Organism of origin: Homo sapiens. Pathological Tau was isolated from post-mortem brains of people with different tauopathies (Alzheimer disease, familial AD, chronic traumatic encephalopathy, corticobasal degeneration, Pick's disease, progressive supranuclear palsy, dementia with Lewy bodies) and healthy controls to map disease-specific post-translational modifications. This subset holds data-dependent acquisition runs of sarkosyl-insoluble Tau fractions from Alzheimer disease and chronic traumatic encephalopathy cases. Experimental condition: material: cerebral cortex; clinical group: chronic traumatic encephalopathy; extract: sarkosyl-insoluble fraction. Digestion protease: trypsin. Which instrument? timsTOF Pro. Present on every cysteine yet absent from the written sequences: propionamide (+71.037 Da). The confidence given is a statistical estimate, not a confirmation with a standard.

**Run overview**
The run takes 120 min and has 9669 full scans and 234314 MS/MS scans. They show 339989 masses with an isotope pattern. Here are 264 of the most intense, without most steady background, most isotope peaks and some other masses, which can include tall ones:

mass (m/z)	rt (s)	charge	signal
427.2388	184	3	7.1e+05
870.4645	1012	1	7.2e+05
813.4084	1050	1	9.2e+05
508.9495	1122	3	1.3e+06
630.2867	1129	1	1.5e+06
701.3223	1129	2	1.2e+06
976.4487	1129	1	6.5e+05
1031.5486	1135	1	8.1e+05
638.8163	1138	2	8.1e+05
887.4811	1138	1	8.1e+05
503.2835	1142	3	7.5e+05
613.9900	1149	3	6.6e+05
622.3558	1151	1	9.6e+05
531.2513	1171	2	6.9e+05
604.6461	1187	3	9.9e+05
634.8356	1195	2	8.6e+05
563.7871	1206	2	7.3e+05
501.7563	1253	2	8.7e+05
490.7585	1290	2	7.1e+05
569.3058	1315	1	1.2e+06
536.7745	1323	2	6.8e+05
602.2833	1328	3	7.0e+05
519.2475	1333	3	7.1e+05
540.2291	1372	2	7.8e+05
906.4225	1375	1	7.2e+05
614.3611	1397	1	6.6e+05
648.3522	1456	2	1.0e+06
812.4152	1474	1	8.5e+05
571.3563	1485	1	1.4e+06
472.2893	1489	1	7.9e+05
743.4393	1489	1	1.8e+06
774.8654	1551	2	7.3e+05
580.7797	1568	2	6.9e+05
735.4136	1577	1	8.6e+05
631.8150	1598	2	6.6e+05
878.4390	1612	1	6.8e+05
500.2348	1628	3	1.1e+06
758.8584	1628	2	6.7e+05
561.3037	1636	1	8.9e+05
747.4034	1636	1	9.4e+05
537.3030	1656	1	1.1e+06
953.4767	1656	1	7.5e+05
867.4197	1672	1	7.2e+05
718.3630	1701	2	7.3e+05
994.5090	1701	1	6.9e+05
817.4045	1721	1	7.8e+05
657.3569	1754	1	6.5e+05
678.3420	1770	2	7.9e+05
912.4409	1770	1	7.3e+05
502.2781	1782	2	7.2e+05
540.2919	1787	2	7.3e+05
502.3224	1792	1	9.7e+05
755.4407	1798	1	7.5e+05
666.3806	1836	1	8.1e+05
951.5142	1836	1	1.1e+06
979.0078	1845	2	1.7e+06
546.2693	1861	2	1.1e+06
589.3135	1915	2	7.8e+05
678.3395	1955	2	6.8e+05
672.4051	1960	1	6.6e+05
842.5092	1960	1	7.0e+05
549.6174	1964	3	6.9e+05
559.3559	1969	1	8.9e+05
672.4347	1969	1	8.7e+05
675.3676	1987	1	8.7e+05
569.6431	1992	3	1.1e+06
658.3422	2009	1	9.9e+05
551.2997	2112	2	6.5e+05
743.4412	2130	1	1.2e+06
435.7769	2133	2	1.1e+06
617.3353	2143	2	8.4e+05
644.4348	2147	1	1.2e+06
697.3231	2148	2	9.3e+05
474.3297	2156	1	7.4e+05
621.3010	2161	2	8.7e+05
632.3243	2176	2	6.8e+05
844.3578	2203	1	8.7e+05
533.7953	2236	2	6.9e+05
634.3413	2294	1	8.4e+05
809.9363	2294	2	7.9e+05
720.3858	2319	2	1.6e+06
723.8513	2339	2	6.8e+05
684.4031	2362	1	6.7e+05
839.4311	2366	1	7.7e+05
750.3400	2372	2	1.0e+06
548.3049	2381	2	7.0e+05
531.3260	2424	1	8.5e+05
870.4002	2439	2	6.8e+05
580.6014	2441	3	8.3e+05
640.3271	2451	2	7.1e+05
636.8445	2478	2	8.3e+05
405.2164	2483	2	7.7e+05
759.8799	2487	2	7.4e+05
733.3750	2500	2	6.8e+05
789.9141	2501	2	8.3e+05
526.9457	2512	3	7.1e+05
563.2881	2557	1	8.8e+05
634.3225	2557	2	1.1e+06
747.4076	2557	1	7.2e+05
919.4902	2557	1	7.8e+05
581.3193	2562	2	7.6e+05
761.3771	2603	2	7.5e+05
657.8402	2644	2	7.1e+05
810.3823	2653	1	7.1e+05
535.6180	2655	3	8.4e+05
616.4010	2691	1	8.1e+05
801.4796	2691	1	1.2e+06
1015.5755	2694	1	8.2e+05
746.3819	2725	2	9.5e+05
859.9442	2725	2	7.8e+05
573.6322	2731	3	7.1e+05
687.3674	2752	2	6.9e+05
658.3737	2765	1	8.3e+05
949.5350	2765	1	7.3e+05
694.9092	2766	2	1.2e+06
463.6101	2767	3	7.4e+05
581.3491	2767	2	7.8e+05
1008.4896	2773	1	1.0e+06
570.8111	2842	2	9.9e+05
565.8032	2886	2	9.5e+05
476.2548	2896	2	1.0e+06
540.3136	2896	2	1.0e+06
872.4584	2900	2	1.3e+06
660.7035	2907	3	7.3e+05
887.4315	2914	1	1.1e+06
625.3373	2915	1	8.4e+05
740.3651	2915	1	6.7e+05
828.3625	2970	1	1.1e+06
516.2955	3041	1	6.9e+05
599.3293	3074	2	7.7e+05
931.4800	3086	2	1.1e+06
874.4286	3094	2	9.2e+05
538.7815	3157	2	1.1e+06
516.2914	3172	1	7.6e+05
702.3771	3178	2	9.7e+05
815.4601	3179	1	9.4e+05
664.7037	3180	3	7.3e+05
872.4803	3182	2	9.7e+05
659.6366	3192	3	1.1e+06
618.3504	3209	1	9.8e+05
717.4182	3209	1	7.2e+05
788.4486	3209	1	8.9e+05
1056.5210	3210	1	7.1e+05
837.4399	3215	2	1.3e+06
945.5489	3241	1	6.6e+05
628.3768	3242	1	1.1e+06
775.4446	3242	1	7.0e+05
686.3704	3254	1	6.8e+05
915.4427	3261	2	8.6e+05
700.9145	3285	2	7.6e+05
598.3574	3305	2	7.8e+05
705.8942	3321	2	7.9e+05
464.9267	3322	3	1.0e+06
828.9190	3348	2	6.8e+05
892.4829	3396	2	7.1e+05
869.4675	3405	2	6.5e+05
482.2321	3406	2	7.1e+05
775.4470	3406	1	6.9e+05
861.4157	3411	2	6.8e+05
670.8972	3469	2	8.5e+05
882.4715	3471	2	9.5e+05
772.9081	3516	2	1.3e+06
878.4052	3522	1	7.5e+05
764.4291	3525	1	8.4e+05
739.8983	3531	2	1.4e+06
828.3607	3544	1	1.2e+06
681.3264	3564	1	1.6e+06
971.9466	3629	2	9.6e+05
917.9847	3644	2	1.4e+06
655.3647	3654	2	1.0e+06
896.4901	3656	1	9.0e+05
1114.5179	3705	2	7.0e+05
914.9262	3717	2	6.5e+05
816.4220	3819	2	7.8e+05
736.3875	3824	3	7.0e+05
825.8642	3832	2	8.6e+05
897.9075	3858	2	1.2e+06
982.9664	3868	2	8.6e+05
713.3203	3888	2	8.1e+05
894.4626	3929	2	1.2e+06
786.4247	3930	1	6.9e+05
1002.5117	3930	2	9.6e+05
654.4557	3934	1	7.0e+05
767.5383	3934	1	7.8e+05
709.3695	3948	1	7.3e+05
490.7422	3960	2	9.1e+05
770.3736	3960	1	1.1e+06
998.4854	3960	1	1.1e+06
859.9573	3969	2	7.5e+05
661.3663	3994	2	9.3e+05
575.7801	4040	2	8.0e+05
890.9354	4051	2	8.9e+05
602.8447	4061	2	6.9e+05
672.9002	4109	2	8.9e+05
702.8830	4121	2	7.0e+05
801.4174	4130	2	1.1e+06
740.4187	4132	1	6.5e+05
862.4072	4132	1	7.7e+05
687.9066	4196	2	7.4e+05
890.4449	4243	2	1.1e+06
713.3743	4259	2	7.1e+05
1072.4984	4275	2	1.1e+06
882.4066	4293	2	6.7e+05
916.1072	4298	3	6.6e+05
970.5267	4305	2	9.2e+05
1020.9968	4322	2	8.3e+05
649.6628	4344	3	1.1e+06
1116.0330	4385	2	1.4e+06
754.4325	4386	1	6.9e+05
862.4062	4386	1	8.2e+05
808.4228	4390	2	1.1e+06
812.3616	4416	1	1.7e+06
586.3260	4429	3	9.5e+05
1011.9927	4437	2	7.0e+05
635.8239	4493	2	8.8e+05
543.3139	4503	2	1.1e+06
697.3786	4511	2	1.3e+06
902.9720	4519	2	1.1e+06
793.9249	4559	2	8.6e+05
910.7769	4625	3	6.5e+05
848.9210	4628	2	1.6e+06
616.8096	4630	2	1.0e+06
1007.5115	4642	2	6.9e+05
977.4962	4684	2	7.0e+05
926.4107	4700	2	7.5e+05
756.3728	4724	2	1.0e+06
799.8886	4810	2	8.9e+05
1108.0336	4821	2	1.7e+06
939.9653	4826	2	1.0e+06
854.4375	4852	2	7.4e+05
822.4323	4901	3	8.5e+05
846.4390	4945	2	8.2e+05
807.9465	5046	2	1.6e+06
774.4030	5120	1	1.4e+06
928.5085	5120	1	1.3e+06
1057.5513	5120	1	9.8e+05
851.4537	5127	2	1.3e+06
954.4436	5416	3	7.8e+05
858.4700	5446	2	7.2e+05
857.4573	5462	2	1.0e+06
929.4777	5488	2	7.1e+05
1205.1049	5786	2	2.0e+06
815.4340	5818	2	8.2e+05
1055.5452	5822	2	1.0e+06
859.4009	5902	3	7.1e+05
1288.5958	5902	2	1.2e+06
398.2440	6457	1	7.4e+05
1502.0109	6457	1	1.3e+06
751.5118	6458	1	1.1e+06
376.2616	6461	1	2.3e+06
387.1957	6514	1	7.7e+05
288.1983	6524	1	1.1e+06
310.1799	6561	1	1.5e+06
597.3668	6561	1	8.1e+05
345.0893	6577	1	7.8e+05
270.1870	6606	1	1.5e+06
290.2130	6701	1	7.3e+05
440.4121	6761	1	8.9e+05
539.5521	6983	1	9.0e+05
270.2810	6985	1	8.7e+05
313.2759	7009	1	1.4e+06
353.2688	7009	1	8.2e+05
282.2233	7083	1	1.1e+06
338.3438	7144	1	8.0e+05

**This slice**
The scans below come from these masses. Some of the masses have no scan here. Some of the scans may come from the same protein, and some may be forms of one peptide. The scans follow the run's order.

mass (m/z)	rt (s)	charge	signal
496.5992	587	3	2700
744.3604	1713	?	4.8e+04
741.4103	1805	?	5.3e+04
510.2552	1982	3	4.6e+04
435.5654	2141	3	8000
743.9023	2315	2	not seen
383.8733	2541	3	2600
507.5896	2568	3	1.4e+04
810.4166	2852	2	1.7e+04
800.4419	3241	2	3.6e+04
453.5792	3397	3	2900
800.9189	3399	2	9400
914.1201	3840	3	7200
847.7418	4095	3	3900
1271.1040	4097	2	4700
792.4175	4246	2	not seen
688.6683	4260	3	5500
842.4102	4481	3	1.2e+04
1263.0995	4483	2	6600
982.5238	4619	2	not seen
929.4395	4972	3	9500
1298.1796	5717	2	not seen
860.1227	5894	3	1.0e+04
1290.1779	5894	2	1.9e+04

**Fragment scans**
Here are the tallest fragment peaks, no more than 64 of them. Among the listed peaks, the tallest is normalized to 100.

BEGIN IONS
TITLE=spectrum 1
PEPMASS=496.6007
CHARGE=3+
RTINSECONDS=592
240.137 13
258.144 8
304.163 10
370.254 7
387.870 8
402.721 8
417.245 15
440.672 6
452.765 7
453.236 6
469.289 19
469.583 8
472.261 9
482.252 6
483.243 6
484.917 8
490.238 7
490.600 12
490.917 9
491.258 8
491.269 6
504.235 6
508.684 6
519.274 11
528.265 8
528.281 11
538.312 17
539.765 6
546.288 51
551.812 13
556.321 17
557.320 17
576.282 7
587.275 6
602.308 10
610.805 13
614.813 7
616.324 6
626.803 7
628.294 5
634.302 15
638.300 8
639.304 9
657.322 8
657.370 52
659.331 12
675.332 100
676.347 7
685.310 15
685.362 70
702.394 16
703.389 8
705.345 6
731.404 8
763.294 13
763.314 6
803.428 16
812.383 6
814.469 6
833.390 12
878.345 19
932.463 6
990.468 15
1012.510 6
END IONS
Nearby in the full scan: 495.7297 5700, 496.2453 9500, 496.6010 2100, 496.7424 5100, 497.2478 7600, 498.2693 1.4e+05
First choice: RQIASEKEEIER 99%
Marked peaks:
240.137,EK-H2O internal
258.144,EK internal
304.163,y2
370.254,a3
417.245,y3
469.289,b4
490.600,prec-H2O+++
490.917,prec-NH3+++
528.281,y4-H2O
538.312,b5-H2O
546.288,y4
556.321,b5
602.308,y10++
657.322,y5-H2O
657.370,a6
675.332,y5
685.362,b6
803.428,y6
932.463,y7

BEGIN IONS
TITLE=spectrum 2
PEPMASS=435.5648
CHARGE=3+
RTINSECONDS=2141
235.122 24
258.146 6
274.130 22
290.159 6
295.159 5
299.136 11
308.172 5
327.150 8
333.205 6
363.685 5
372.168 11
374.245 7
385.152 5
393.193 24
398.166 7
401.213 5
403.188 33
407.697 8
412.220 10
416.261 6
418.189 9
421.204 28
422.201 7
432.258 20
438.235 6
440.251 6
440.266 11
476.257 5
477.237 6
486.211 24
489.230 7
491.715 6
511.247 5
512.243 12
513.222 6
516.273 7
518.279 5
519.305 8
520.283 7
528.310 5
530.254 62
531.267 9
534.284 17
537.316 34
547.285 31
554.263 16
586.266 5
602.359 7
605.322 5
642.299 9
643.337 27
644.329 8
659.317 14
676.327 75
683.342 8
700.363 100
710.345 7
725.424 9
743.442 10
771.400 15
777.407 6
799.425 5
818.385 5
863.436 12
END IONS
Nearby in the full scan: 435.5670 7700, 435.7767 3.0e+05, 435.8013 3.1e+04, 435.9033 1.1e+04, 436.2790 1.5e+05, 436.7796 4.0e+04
First choice: HPWIAGDT[Dehydrated]ALNK 70%; HPWIAGD[Dehydrated]TALNK 15%
The peaks do not settle the modification site.
Marked peaks for the leading candidate:
235.122,b2
374.245,y3
403.188,b3-H2O
421.204,b3
516.273,b4-H2O
528.310,y5
534.284,b4
605.322,b5
643.337,y6
644.329,b6-H2O
683.342,y7-NH3
700.363,y7
771.400,y8

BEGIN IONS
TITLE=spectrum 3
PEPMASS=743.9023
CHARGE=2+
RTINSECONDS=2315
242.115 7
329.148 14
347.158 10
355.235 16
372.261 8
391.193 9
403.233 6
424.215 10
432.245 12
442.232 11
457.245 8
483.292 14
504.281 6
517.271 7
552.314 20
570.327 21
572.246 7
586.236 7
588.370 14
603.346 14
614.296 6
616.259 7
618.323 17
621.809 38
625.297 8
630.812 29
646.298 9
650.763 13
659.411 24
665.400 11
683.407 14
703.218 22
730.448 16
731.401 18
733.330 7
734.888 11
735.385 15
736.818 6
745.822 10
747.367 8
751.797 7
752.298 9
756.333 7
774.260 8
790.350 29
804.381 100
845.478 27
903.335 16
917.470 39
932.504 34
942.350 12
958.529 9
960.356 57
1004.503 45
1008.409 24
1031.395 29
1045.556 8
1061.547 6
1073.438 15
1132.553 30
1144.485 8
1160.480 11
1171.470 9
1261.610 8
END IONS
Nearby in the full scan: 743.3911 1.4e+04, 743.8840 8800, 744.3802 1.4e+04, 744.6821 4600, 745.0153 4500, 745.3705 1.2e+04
First choice: LLQQSIGETNVER 99%
Marked peaks:
355.235,b3
403.233,y3
483.292,b4
517.271,y4
552.314,b5-H2O
570.327,b5
618.323,y5
621.809,y11-H2O++
630.812,y11++
665.400,b6-H2O
683.407,b6
734.888,prec-H2O++
735.385,prec-NH3++
747.367,y6
804.381,y7
917.470,y8
1004.503,y9
1132.553,y10

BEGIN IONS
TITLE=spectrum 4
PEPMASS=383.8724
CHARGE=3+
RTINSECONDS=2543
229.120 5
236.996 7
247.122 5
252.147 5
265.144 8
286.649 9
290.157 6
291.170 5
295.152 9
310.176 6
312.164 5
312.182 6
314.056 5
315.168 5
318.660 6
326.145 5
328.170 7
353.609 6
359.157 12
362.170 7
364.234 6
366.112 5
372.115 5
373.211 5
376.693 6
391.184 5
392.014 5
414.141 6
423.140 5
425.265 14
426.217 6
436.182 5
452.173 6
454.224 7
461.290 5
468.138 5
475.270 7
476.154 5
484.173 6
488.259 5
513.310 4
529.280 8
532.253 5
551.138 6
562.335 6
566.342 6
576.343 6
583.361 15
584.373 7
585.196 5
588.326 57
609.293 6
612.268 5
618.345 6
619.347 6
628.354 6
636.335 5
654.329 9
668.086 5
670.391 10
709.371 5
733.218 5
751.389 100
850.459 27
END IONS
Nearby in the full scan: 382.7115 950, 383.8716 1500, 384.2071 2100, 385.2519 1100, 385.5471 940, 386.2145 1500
First choice: LDAVYYLHR 99%
Marked peaks:
229.120,b2
295.152,y2-NH3
312.182,y2
425.265,y3
488.259,b8++
588.326,y4
751.389,y5
850.459,y6

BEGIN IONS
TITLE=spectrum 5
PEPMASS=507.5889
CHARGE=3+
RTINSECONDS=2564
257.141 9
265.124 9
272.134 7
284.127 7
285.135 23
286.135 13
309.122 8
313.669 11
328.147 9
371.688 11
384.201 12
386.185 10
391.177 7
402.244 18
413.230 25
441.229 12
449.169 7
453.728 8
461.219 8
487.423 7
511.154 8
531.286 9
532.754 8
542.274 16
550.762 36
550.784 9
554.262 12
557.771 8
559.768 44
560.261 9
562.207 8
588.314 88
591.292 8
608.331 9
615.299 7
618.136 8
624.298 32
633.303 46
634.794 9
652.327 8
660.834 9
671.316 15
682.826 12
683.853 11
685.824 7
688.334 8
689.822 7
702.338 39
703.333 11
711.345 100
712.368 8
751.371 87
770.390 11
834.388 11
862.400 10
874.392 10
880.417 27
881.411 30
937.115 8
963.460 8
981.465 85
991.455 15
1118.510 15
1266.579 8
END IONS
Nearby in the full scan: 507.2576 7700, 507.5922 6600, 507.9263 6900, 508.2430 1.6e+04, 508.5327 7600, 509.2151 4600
First choice: VGVFHTEYGELNR 99%
Marked peaks:
257.141,y4-H2O++
272.134,y2-NH3
285.135,FH internal
384.201,VFH internal
386.185,FHT internal
402.244,y3
531.286,y4
550.762,y9-H2O++
559.768,y9++
560.261,b10++
588.314,y5
624.298,y10-H2O++
633.303,y10++
682.826,y11++
702.338,y12-H2O++
711.345,y12++
751.371,y6
770.390,b7
862.400,y7-H2O
880.417,y7
963.460,y8-H2O
981.465,y8
1118.510,y9

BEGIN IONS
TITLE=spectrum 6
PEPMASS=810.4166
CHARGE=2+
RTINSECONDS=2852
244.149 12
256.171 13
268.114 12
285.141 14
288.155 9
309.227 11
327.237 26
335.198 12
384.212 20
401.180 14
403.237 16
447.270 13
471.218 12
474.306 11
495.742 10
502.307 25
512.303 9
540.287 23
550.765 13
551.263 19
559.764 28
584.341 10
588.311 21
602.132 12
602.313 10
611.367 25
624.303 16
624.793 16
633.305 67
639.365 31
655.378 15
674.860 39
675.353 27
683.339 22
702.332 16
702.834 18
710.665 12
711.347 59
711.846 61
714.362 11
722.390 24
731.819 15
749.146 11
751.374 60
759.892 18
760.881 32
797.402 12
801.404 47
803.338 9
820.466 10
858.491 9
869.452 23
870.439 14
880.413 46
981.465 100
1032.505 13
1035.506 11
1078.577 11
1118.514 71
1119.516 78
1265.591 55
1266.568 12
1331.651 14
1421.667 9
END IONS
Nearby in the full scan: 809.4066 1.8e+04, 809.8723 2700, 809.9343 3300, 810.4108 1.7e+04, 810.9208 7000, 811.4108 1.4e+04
Compared with scan 5, the neutral mass is about 99.07 Da heavier. Shared peaks include scan 5's y5, y6, y7, y8, y9, y9++, y10++ and y12++. Shifted by that mass: scan 5's b7 to 869.452 (b8 here).
First choice: VVGVFHTEYGELNR 99%
Marked peaks:
403.237,VGVF internal
474.306,a5
502.307,b5
550.765,y9-H2O++
559.764,y9++
588.311,y5
611.367,a6
624.303,y10-H2O++
624.793,y10-NH3++
633.305,y10++
639.365,b6
702.332,y12-H2O++
702.834,y12-NH3++
711.347,y12++
711.846,y12++ 13C
714.362,b13-H2O++
722.390,b7-H2O
751.374,y6
760.881,y13++
801.404,prec-H2O++
869.452,b8
880.413,y7
981.465,y8
1032.505,b9
1118.514,y9
1119.516,y9 13C
1265.591,y10
1331.651,b12
1421.667,y12

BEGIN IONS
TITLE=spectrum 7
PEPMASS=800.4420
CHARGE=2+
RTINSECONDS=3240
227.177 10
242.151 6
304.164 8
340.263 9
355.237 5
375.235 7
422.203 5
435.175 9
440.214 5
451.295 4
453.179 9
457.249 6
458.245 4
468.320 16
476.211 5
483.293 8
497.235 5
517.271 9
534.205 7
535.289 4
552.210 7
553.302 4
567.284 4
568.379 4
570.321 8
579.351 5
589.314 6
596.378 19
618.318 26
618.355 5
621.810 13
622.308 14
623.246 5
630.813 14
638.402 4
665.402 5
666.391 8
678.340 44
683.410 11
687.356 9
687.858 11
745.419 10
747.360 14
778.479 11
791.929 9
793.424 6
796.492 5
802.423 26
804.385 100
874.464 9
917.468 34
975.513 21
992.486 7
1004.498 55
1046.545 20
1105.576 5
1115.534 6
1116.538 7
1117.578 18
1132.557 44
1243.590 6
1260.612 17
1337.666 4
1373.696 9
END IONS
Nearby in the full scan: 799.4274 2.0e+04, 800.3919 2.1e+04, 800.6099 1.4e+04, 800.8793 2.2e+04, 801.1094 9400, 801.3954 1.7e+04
Relative to scan 3, the neutral mass is about 113.08 Da heavier. The peaks in common include that scan's y4, y5, y6, y7, y8, y9, y10 and y11++. Moved by the same mass: scan 3's b3 to 468.320 (b4 here), b4 to 596.378 (b5 here), b5 to 683.410 (b6 here), b6 to 796.492 (b7 here).
First choice: LLLQQSIGETNVER 99%
Marked peaks:
227.177,b2
242.151,LQ internal
304.164,y2
340.263,b3
355.237,LLQ internal
451.295,b4-NH3
468.320,b4
483.293,LLQQ internal
517.271,y4
568.379,a5
579.351,b5-NH3
596.378,b5
618.318,y5
621.810,y11-H2O++
622.308,y11-NH3++
630.813,y11++
665.402,b6-H2O
666.391,b6-NH3
678.340,y12-H2O++
683.410,b6
687.356,y12++
687.858,y12++ 13C
747.360,y6
778.479,b7-H2O
791.929,prec-NH3++
796.492,b7
804.385,y7
917.468,y8
1004.498,y9
1115.534,y10-NH3
1116.538,y10-NH3 13C
1132.557,y10
1243.590,y11-NH3
1260.612,y11
1373.696,y12
Likely co-fragmented peptide: EMGYAATEQEISLR, charge 2, m/z 799.38; its peaks: y3 375.235, b5 552.210, b6 623.246, y6 745.419, y7 874.464, y8 975.513, y9 1046.545, y10 1117.578, y12 1337.666

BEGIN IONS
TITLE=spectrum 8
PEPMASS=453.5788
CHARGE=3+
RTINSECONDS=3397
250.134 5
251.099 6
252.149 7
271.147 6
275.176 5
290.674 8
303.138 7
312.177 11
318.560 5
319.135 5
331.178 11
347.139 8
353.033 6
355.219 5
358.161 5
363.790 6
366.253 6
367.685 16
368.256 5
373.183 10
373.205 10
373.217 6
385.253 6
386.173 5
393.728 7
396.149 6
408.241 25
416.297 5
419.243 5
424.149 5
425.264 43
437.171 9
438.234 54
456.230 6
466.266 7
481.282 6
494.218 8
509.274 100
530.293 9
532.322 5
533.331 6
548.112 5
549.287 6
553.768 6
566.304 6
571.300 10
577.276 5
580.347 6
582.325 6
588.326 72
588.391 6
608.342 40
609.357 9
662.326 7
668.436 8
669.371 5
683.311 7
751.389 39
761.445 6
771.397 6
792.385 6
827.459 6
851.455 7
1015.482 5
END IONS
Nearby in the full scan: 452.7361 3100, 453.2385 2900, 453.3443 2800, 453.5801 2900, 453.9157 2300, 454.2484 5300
Compared with scan 4, the neutral mass is about 209.12 Da heavier. Shared peaks include that scan's y2, y3, y4 and y5. Moved by the same mass: that scan's b2 to 438.234 (b4 here).
First choice: QVLD[Dehydrated]AVYYLHR 80%
Marked peaks:
312.177,y2
367.685,y5-NH3++
408.241,y3-NH3
425.264,y3
438.234,b4
509.274,b5
566.304,y9++
571.300,y4-NH3
577.276,YYLH internal
580.347,a6
588.326,y4
608.342,b6
751.389,y5
771.397,b7

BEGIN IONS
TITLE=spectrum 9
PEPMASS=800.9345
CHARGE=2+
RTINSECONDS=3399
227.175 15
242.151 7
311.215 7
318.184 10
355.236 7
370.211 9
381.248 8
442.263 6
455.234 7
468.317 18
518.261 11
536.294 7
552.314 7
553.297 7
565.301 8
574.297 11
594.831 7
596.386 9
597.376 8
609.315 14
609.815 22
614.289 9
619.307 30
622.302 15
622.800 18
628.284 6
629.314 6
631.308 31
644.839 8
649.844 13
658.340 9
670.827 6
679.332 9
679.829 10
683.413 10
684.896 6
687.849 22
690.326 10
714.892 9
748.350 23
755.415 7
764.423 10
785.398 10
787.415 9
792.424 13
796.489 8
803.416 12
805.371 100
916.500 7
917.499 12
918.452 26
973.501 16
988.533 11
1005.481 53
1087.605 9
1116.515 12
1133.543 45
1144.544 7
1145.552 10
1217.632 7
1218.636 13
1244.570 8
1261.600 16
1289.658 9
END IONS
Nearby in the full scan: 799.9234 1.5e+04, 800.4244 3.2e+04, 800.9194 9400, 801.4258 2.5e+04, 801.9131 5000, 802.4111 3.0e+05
Compared with scan 7, this peptide measures about 0.98 Da heavier. Shared peaks include scan 7's b2, b4, b5, b6 and b7. Moved by the same mass: that scan's y4 to 518.261, y5 to 619.307, y6 to 748.350, y7 to 805.371, y8 to 918.452.
First choice: LLLQQSIGETN[Deamidated]VER 90%
Marked peaks:
227.175,b2
242.151,LQ internal
355.236,LLQ internal
370.211,LQQ internal
468.317,b4
518.261,y4
596.386,b5
619.307,y5
622.302,y11-H2O++
622.800,y11-NH3++
631.308,y11++
679.332,y12-NH3++
679.829,y12-NH3++ 13C
683.413,b6
687.849,y12++
748.350,y6
792.424,prec-NH3++
796.489,b7
805.371,y7
918.452,y8
1005.481,y9
1116.515,y10-NH3
1133.543,y10
1244.570,y11-NH3
1261.600,y11

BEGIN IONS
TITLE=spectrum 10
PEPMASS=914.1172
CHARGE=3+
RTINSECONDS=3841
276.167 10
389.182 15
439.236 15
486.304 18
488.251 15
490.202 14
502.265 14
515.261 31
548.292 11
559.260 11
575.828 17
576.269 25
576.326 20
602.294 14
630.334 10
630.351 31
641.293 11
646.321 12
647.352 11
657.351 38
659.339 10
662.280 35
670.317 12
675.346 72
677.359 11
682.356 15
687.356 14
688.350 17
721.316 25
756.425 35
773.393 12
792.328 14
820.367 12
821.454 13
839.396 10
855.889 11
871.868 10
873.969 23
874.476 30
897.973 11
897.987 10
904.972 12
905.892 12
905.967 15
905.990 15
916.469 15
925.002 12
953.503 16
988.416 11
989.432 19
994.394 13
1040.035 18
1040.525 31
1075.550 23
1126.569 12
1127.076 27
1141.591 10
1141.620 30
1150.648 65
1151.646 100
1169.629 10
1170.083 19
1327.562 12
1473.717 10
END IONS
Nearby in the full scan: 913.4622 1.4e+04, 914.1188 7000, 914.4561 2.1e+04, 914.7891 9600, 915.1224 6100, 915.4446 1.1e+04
First choice: GDVMSTACGTPGYVAPEVLAQKPYSK 60%
Marked peaks:
490.202,b5
630.351,y11++
657.351,y12-NH3++
662.280,b7
821.454,y7
873.969,y16++
874.476,y16++ 13C
994.394,b10
1040.035,y19++
1075.550,y20++

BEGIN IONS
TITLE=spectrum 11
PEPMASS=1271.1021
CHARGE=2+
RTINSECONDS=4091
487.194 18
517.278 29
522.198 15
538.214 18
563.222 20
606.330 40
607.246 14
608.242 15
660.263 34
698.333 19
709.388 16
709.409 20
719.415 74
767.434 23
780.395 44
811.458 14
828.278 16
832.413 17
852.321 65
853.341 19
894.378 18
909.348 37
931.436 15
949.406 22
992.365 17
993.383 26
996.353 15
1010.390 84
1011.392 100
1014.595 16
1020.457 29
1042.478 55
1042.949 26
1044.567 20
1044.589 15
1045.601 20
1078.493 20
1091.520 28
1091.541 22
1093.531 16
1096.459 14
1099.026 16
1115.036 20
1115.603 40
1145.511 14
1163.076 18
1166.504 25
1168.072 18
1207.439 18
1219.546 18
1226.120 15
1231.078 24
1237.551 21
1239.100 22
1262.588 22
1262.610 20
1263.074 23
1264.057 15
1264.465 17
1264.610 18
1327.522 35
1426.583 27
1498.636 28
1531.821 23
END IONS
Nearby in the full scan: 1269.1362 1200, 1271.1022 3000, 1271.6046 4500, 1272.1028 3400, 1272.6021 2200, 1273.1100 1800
First choice: GDVM[Oxidation]STACGTPGYVAPEVLAQKPY 90%
Marked peaks:
517.278,y4-H2O
606.330,y5
607.246,b6
660.263,b7-H2O
719.415,y6
852.321,b8
909.348,b9
992.365,b10-H2O
1010.390,b10
1011.392,b10 13C
1044.567,y9
1115.603,y10
1239.100,prec-CH4SO++
1262.588,prec-NH3++
1327.522,b13
1426.583,b14
1531.821,y14

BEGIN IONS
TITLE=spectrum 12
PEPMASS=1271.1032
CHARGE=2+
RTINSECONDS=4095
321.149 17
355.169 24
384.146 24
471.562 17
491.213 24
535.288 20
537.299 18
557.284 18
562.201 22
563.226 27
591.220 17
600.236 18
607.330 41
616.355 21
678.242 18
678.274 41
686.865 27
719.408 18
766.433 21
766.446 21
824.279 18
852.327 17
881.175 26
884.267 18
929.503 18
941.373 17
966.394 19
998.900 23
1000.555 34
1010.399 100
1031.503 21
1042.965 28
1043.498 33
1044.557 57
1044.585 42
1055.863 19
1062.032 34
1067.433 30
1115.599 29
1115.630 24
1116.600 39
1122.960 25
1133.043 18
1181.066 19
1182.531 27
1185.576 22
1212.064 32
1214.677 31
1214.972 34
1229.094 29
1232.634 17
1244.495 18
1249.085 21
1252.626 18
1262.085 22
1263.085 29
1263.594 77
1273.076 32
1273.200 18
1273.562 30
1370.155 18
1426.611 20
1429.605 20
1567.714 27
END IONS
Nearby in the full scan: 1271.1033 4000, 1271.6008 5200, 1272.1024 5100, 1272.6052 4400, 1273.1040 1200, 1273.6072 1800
The same precursor as scan 11 and at about the same time. Shared peaks include that scan's b8, b10, b14, y6, y9 and y10.
First choice: GDVM[Oxidation]STACGTPGYVAPEVLAQKPY 70%
Marked peaks:
535.288,y4
678.274,b7
719.408,y6
852.327,b8
929.503,y8-H2O
1010.399,b10
1044.585,y9
1062.032,y20++
1115.599,y10
1116.600,y10 13C
1214.677,y11
1262.085,prec-H2O++
1426.611,b14

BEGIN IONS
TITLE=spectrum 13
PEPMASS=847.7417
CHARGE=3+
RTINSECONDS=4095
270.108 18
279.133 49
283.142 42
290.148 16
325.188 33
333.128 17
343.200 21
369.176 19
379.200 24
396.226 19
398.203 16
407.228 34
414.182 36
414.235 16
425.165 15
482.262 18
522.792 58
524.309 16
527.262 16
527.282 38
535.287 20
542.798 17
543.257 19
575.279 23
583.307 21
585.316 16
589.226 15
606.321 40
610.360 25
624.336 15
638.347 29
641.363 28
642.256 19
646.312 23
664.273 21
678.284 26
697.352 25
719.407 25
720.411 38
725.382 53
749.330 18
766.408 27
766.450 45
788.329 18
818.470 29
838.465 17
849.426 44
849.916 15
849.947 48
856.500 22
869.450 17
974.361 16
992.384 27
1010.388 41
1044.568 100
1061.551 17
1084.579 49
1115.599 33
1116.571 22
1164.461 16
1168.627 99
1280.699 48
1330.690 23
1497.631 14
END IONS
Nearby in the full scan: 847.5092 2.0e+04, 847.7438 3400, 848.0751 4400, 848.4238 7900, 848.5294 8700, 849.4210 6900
Same neutral mass as scan 11, in a different charge state and at about the same time. The peaks in common include scan 11's b10, y5, y6, y9 and y10.
First choice: GDVM[Oxidation]STACGTPGYVAPEVLAQKPY 90%
Marked peaks:
279.133,y2
407.228,y3
522.792,y9++
535.287,y4
589.226,b6-H2O
606.321,y5
638.347,PEVLAQ internal
719.407,y6
766.408,y14++
818.470,y7
992.384,b10-H2O
1010.388,b10
1044.568,y9
1115.599,y10
1164.461,b12
1497.631,b15

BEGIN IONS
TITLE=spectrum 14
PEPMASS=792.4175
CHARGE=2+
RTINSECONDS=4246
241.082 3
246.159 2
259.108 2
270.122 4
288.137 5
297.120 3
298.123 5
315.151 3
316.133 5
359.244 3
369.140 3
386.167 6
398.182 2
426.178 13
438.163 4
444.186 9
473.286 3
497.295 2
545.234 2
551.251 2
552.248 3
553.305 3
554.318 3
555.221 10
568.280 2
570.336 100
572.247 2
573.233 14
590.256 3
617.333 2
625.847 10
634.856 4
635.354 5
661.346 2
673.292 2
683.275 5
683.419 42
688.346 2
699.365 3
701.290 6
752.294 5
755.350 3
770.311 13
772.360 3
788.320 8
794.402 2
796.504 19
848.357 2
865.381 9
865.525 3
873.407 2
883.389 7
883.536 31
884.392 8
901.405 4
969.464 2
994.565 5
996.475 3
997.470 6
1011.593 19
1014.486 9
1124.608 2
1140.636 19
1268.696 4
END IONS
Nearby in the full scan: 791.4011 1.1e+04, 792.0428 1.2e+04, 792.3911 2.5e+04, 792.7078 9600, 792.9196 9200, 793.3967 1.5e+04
First choice: EWQEQSIIPNLAR 99%
Marked peaks:
246.159,y2
288.137,a2
298.123,b2-H2O
316.133,b2
359.244,y3
386.167,QEQ internal
426.178,b3-H2O
444.186,b3
473.286,y4
497.295,y9-H2O++
545.234,a4
553.305,y5-NH3
555.221,b4-H2O
570.336,y5
572.247,WQEQ internal
573.233,b4
625.847,y11-H2O++
634.856,y11++
635.354,y11++ 13C
673.292,a5
683.275,b5-H2O
683.419,y6
701.290,b5
770.311,b6-H2O
788.320,b6
796.504,y7
865.525,y8-H2O
873.407,a7
883.389,b7-H2O
883.536,y8
884.392,b7-H2O 13C
901.405,b7
994.565,y9-NH3
996.475,b8-H2O
997.470,b8-NH3
1011.593,y9
1014.486,b8
1140.636,y10
1268.696,y11

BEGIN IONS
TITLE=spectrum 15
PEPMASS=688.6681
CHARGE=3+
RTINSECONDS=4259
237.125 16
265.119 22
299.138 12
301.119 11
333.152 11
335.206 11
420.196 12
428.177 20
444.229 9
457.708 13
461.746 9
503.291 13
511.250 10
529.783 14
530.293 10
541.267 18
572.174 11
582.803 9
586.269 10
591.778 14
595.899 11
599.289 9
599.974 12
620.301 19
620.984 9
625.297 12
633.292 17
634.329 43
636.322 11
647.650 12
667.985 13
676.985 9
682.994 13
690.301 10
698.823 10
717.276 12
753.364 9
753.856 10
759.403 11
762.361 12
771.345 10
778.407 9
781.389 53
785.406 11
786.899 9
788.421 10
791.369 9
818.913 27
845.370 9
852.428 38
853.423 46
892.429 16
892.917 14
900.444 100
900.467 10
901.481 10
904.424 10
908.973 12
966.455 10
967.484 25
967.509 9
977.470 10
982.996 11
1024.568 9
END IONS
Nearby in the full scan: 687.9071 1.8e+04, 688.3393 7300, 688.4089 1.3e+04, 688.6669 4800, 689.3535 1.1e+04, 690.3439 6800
First choice: TYYLKPSNMNAFMENLK 99%
Marked peaks:
237.125,a2
265.119,b2
428.177,b3
503.291,y4
541.267,b4
633.292,b11-H2O++
634.329,y5
682.994,prec-NH3+++
753.364,y13-H2O++
753.856,y13-NH3++
762.361,y13++
781.389,y6
818.913,y14++
852.428,y7
900.444,y15++
966.455,y8
967.484,b8

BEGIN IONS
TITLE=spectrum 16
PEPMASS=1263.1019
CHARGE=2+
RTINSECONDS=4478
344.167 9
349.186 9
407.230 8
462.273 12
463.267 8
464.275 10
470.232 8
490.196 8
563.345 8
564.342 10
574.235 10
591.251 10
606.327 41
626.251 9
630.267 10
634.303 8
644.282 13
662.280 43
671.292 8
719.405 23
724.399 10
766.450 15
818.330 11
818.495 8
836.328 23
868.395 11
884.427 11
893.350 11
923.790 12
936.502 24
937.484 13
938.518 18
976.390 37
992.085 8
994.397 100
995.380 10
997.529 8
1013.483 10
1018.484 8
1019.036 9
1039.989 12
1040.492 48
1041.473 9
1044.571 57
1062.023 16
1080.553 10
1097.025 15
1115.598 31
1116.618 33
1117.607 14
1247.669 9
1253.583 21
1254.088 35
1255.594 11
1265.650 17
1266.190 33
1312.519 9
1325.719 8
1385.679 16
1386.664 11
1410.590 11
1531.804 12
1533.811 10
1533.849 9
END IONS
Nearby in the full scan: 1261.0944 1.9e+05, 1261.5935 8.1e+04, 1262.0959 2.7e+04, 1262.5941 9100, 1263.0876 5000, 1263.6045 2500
Relative to scan 11, the neutral mass is about 16.00 Da lighter. Recurring here: that scan's y5, y6, y9, y10 and y14. Moved by the same mass: scan 11's b6 to 591.251, b8 to 836.328, b9 to 893.350, b10 to 994.397, b14 to 1410.590.
First choice: GDVMSTACGTPGYVAPEVLAQKPY 99%
Marked peaks:
407.230,y3
490.196,b5
591.251,b6
606.327,y5
644.282,b7-H2O
662.280,b7
719.405,y6
818.330,b8-H2O
836.328,b8
893.350,b9
976.390,b10-H2O
994.397,b10
1044.571,y9
1062.023,y20++
1115.598,y10
1254.088,prec-H2O++
1410.590,b14
1531.804,y14

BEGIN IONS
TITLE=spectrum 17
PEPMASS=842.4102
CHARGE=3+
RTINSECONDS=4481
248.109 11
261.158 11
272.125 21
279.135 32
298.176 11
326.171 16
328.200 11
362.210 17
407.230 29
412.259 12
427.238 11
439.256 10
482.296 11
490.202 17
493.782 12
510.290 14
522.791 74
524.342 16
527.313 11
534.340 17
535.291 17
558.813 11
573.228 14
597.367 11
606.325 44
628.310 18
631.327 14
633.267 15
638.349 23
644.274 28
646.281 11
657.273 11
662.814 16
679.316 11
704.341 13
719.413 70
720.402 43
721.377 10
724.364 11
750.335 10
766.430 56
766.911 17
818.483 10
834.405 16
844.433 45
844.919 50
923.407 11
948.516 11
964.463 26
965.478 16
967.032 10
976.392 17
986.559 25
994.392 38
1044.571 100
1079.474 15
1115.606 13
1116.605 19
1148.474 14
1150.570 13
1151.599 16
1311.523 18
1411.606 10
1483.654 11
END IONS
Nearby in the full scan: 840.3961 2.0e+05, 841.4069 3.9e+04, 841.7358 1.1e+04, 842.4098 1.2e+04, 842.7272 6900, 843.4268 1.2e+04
The same neutral mass as scan 16, in a different charge state and at about the same time. Recurring here: scan 16's b5, b10, y3, y5, y6, y9 and y10.
First choice: GDVMSTACGTPGYVAPEVLAQKPY 99%
Marked peaks:
272.125,b3
279.135,y2
326.171,PEV internal
328.200,AQK internal
407.230,y3
412.259,VLAQ internal
439.256,PEVL internal
490.202,b5
510.290,PEVLA internal
522.791,y9++
535.291,y4
573.228,b6-H2O
606.325,y5
638.349,PEVLAQ internal
644.274,b7-H2O
719.413,y6
818.483,y7
976.392,b10-H2O
994.392,b10
1044.571,y9
1115.606,y10
1148.474,b12
1311.523,b13

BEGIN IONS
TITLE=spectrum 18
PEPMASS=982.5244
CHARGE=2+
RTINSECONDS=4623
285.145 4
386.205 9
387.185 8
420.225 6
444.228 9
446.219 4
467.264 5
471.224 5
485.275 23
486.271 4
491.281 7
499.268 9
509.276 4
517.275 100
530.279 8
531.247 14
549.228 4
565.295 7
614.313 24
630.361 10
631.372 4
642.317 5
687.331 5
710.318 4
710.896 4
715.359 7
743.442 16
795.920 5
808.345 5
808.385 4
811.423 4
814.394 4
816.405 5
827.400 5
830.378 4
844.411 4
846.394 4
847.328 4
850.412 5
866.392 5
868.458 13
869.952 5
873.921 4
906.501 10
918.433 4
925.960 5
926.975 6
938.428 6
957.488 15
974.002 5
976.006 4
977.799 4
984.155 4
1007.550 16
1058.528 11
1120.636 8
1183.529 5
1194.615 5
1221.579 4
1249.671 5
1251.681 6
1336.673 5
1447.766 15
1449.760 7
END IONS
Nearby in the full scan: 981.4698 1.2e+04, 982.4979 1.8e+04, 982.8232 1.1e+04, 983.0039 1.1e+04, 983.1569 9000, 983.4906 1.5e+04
First choice: IDKQETEITYLIPWSK 99%
Marked peaks:
386.205,KQE internal
420.225,y3
467.264,b4-H2O
485.275,b4
491.281,ITYL internal
499.268,y4-H2O
517.275,y4
614.313,b5
630.361,y5
715.359,b6
743.442,y6
795.920,y13-NH3++
816.405,a7
844.411,b7
868.458,y14++
906.501,y7
957.488,b8
974.002,prec-NH3++
1007.550,y8
1058.528,b9
1120.636,y9
1221.579,b10
1249.671,y10
1447.766,b12

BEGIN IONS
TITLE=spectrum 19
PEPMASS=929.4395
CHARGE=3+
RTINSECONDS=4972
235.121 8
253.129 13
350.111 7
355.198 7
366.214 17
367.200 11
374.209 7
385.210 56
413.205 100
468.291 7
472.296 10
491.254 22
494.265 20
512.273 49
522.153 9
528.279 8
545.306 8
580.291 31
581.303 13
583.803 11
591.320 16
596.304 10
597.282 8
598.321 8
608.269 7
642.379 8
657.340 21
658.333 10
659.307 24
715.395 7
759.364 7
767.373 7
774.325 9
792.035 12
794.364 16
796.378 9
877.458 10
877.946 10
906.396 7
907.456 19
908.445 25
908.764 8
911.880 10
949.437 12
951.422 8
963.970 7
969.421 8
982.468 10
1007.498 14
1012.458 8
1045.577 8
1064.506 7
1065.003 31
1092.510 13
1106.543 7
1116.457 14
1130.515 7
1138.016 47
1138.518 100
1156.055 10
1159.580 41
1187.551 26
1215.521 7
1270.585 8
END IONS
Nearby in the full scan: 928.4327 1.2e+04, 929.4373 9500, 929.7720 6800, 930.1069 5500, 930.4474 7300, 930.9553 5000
First choice: QFEFSVDSFQIVLDPM[Oxidation]LDFYSDK 60%
Marked peaks:
659.307,y5
774.325,y6
1215.521,b10

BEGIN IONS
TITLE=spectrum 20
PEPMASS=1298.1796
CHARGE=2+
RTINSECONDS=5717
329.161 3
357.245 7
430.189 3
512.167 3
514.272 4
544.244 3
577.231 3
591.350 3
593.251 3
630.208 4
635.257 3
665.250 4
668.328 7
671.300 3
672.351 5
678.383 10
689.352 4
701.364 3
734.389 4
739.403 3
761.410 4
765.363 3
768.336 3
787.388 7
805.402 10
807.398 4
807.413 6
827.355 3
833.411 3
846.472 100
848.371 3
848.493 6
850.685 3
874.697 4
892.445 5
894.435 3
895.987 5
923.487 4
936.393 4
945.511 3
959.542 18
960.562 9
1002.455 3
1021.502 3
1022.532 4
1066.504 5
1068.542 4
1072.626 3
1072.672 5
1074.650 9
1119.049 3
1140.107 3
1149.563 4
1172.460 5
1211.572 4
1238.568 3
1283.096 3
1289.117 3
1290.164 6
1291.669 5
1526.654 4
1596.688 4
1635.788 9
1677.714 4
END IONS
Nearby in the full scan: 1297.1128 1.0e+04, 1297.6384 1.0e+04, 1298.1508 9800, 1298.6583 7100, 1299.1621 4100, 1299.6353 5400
First choice: ESVNYLVSQQNM[Oxidation]LLIPASFSPLK isolated at M+1 65%; ESVNYLVSQQN[Deamidated]M[Oxidation]LLIPASFSPLK 15%
Marked peaks for the leading candidate:
357.245,y3
430.189,b4
591.350,y5
593.251,b5
678.383,y6
787.388,b7-H2O
805.402,b7
846.472,y8
892.445,b8
959.542,y9
1072.626,y10
1140.107,y20++
1635.788,b14

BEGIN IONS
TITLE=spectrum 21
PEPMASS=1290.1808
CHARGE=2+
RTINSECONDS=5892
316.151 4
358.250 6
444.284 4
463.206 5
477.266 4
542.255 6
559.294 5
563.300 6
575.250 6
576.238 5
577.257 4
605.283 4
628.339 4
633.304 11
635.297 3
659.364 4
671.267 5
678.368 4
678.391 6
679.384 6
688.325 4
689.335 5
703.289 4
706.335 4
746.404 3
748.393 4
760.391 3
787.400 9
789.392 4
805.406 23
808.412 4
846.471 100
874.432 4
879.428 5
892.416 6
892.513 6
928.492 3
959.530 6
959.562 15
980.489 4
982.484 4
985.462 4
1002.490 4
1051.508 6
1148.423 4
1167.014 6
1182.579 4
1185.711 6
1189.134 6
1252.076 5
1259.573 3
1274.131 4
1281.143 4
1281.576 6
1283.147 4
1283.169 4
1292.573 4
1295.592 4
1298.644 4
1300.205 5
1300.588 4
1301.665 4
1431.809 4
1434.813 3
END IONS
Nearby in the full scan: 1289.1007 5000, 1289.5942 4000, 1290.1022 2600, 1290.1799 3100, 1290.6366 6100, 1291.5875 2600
First choice: ESVNYLVSQQN[Deamidated]MLLIPASFSPLK 75%; ESVNYLVSQQNMLLIPASFSPLK isolated at M+1 5%
The extra dalton could be deamidation or an isotope peak.
Marked peaks for the leading candidate:
316.151,b3
444.284,y4
575.250,b5-H2O
576.238,b5-NH3
678.391,y6
688.325,b6-H2O
706.335,b6
787.400,b7-H2O
805.406,b7
846.471,y8
874.432,b8-H2O
928.492,y17-H2O++
959.562,y9
1002.490,b9-H2O
1185.711,y11
1431.809,y13

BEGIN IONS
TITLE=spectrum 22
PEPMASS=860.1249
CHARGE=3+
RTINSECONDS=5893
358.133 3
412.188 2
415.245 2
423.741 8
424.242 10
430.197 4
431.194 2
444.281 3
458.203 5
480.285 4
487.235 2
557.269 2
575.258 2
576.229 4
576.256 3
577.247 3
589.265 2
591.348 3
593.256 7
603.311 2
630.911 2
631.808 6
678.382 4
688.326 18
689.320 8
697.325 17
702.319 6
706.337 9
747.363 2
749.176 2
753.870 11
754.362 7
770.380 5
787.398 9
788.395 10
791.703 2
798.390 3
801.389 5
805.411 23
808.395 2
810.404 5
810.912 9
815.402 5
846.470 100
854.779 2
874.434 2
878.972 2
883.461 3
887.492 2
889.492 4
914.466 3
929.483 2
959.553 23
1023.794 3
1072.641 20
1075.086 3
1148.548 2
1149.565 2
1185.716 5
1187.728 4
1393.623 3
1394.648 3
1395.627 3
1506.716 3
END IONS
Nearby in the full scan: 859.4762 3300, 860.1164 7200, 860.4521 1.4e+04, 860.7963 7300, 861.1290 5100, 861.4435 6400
First choice: ESVNYLVSQQNMLLIPASFSPLK 99%
Marked peaks:
412.188,b4-H2O
423.741,y8++
430.197,b4
444.281,y4
480.285,y9++
487.235,QNML internal
576.229,b5-NH3
591.348,y5
593.256,b5
678.382,y6
688.326,b6-H2O
689.320,b6-NH3
706.337,b6
787.398,b7-H2O
788.395,b7-NH3
805.411,b7
846.470,y8
874.434,b8-H2O
878.972,y16-NH3++
887.492,y16++
959.553,y9
1072.641,y10
1075.086,y19++
1148.548,b10
1185.716,y11
1393.623,b12
1506.716,b13

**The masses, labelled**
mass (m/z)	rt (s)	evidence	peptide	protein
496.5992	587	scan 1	RQIASEKEEIER	RALBP1
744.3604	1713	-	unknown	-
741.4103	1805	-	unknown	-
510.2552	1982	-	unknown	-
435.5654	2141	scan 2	HPWIAGDT[Dehydrated]ALNK (site uncertain)	CAMK1D
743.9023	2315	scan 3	LLQQSIGETNVER	ZCCHC10
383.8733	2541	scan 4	LDAVYYLHR	CAMK1D
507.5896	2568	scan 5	VGVFHTEYGELNR	NIPSNAP3B
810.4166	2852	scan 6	VVGVFHTEYGELNR	NIPSNAP3B
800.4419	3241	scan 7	LLLQQSIGETNVER	ZCCHC10
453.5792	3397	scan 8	QVLD[Dehydrated]AVYYLHR (uncertain)	CAMK1D, if the peptide is right
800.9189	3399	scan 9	LLLQQSIGETN[Deamidated]VER	ZCCHC10
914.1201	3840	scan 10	GDVMSTACGTPGYVAPEVLAQKPYSK (uncertain)	CAMK1D, if the peptide is right
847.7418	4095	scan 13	GDVM[Oxidation]STACGTPGYVAPEVLAQKPY	CAMK1D
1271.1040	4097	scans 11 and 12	GDVM[Oxidation]STACGTPGYVAPEVLAQKPY	CAMK1D
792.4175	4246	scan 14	EWQEQSIIPNLAR	NIPSNAP3B
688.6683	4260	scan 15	TYYLKPSNMNAFMENLK	NIPSNAP3B
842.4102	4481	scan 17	GDVMSTACGTPGYVAPEVLAQKPY	CAMK1D
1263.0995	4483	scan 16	GDVMSTACGTPGYVAPEVLAQKPY	CAMK1D
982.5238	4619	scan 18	IDKQETEITYLIPWSK	NIPSNAP3B
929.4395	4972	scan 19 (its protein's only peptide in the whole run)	QFEFSVDSFQIVLDPM[Oxidation]LDFYSDK (uncertain)	TENT5D, if the peptide is right (rests on one peptide)
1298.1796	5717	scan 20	ESVNYLVSQQNM[Oxidation]LLIPASFSPLK isolated at M+1 (uncertain)	NIPSNAP3B, if the peptide is right
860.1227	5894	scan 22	ESVNYLVSQQNMLLIPASFSPLK	NIPSNAP3B
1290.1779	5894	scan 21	ESVNYLVSQQN[Deamidated]MLLIPASFSPLK (uncertain)	NIPSNAP3B, if the peptide is right

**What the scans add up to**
- Scans 2, 4, 11, 13, 16 and 17: 3 peptides of Calcium/calmodulin-dependent protein kinase type 1D (CAMK1D, Q8IU85). These scans cover residues 129-137, 175-198 and 276-287 of its 385 residues. Scans 8, 10 and 12 may belong here too.
- Scans 3, 7 and 9: 2 peptides of Zinc finger CCHC domain-containing protein 10 (ZCCHC10, Q8TBK6). These scans cover residues 85-98 of its 192 residues.
- Scans 5, 6, 14, 15, 18 and 22: 6 peptides of Protein NipSnap homolog 3B (NIPSNAP3B, Q9BS92). These scans cover residues 41-57, 108-136, 180-193 and 225-247 of its 247 residues. Scans 20 and 21 may belong here too.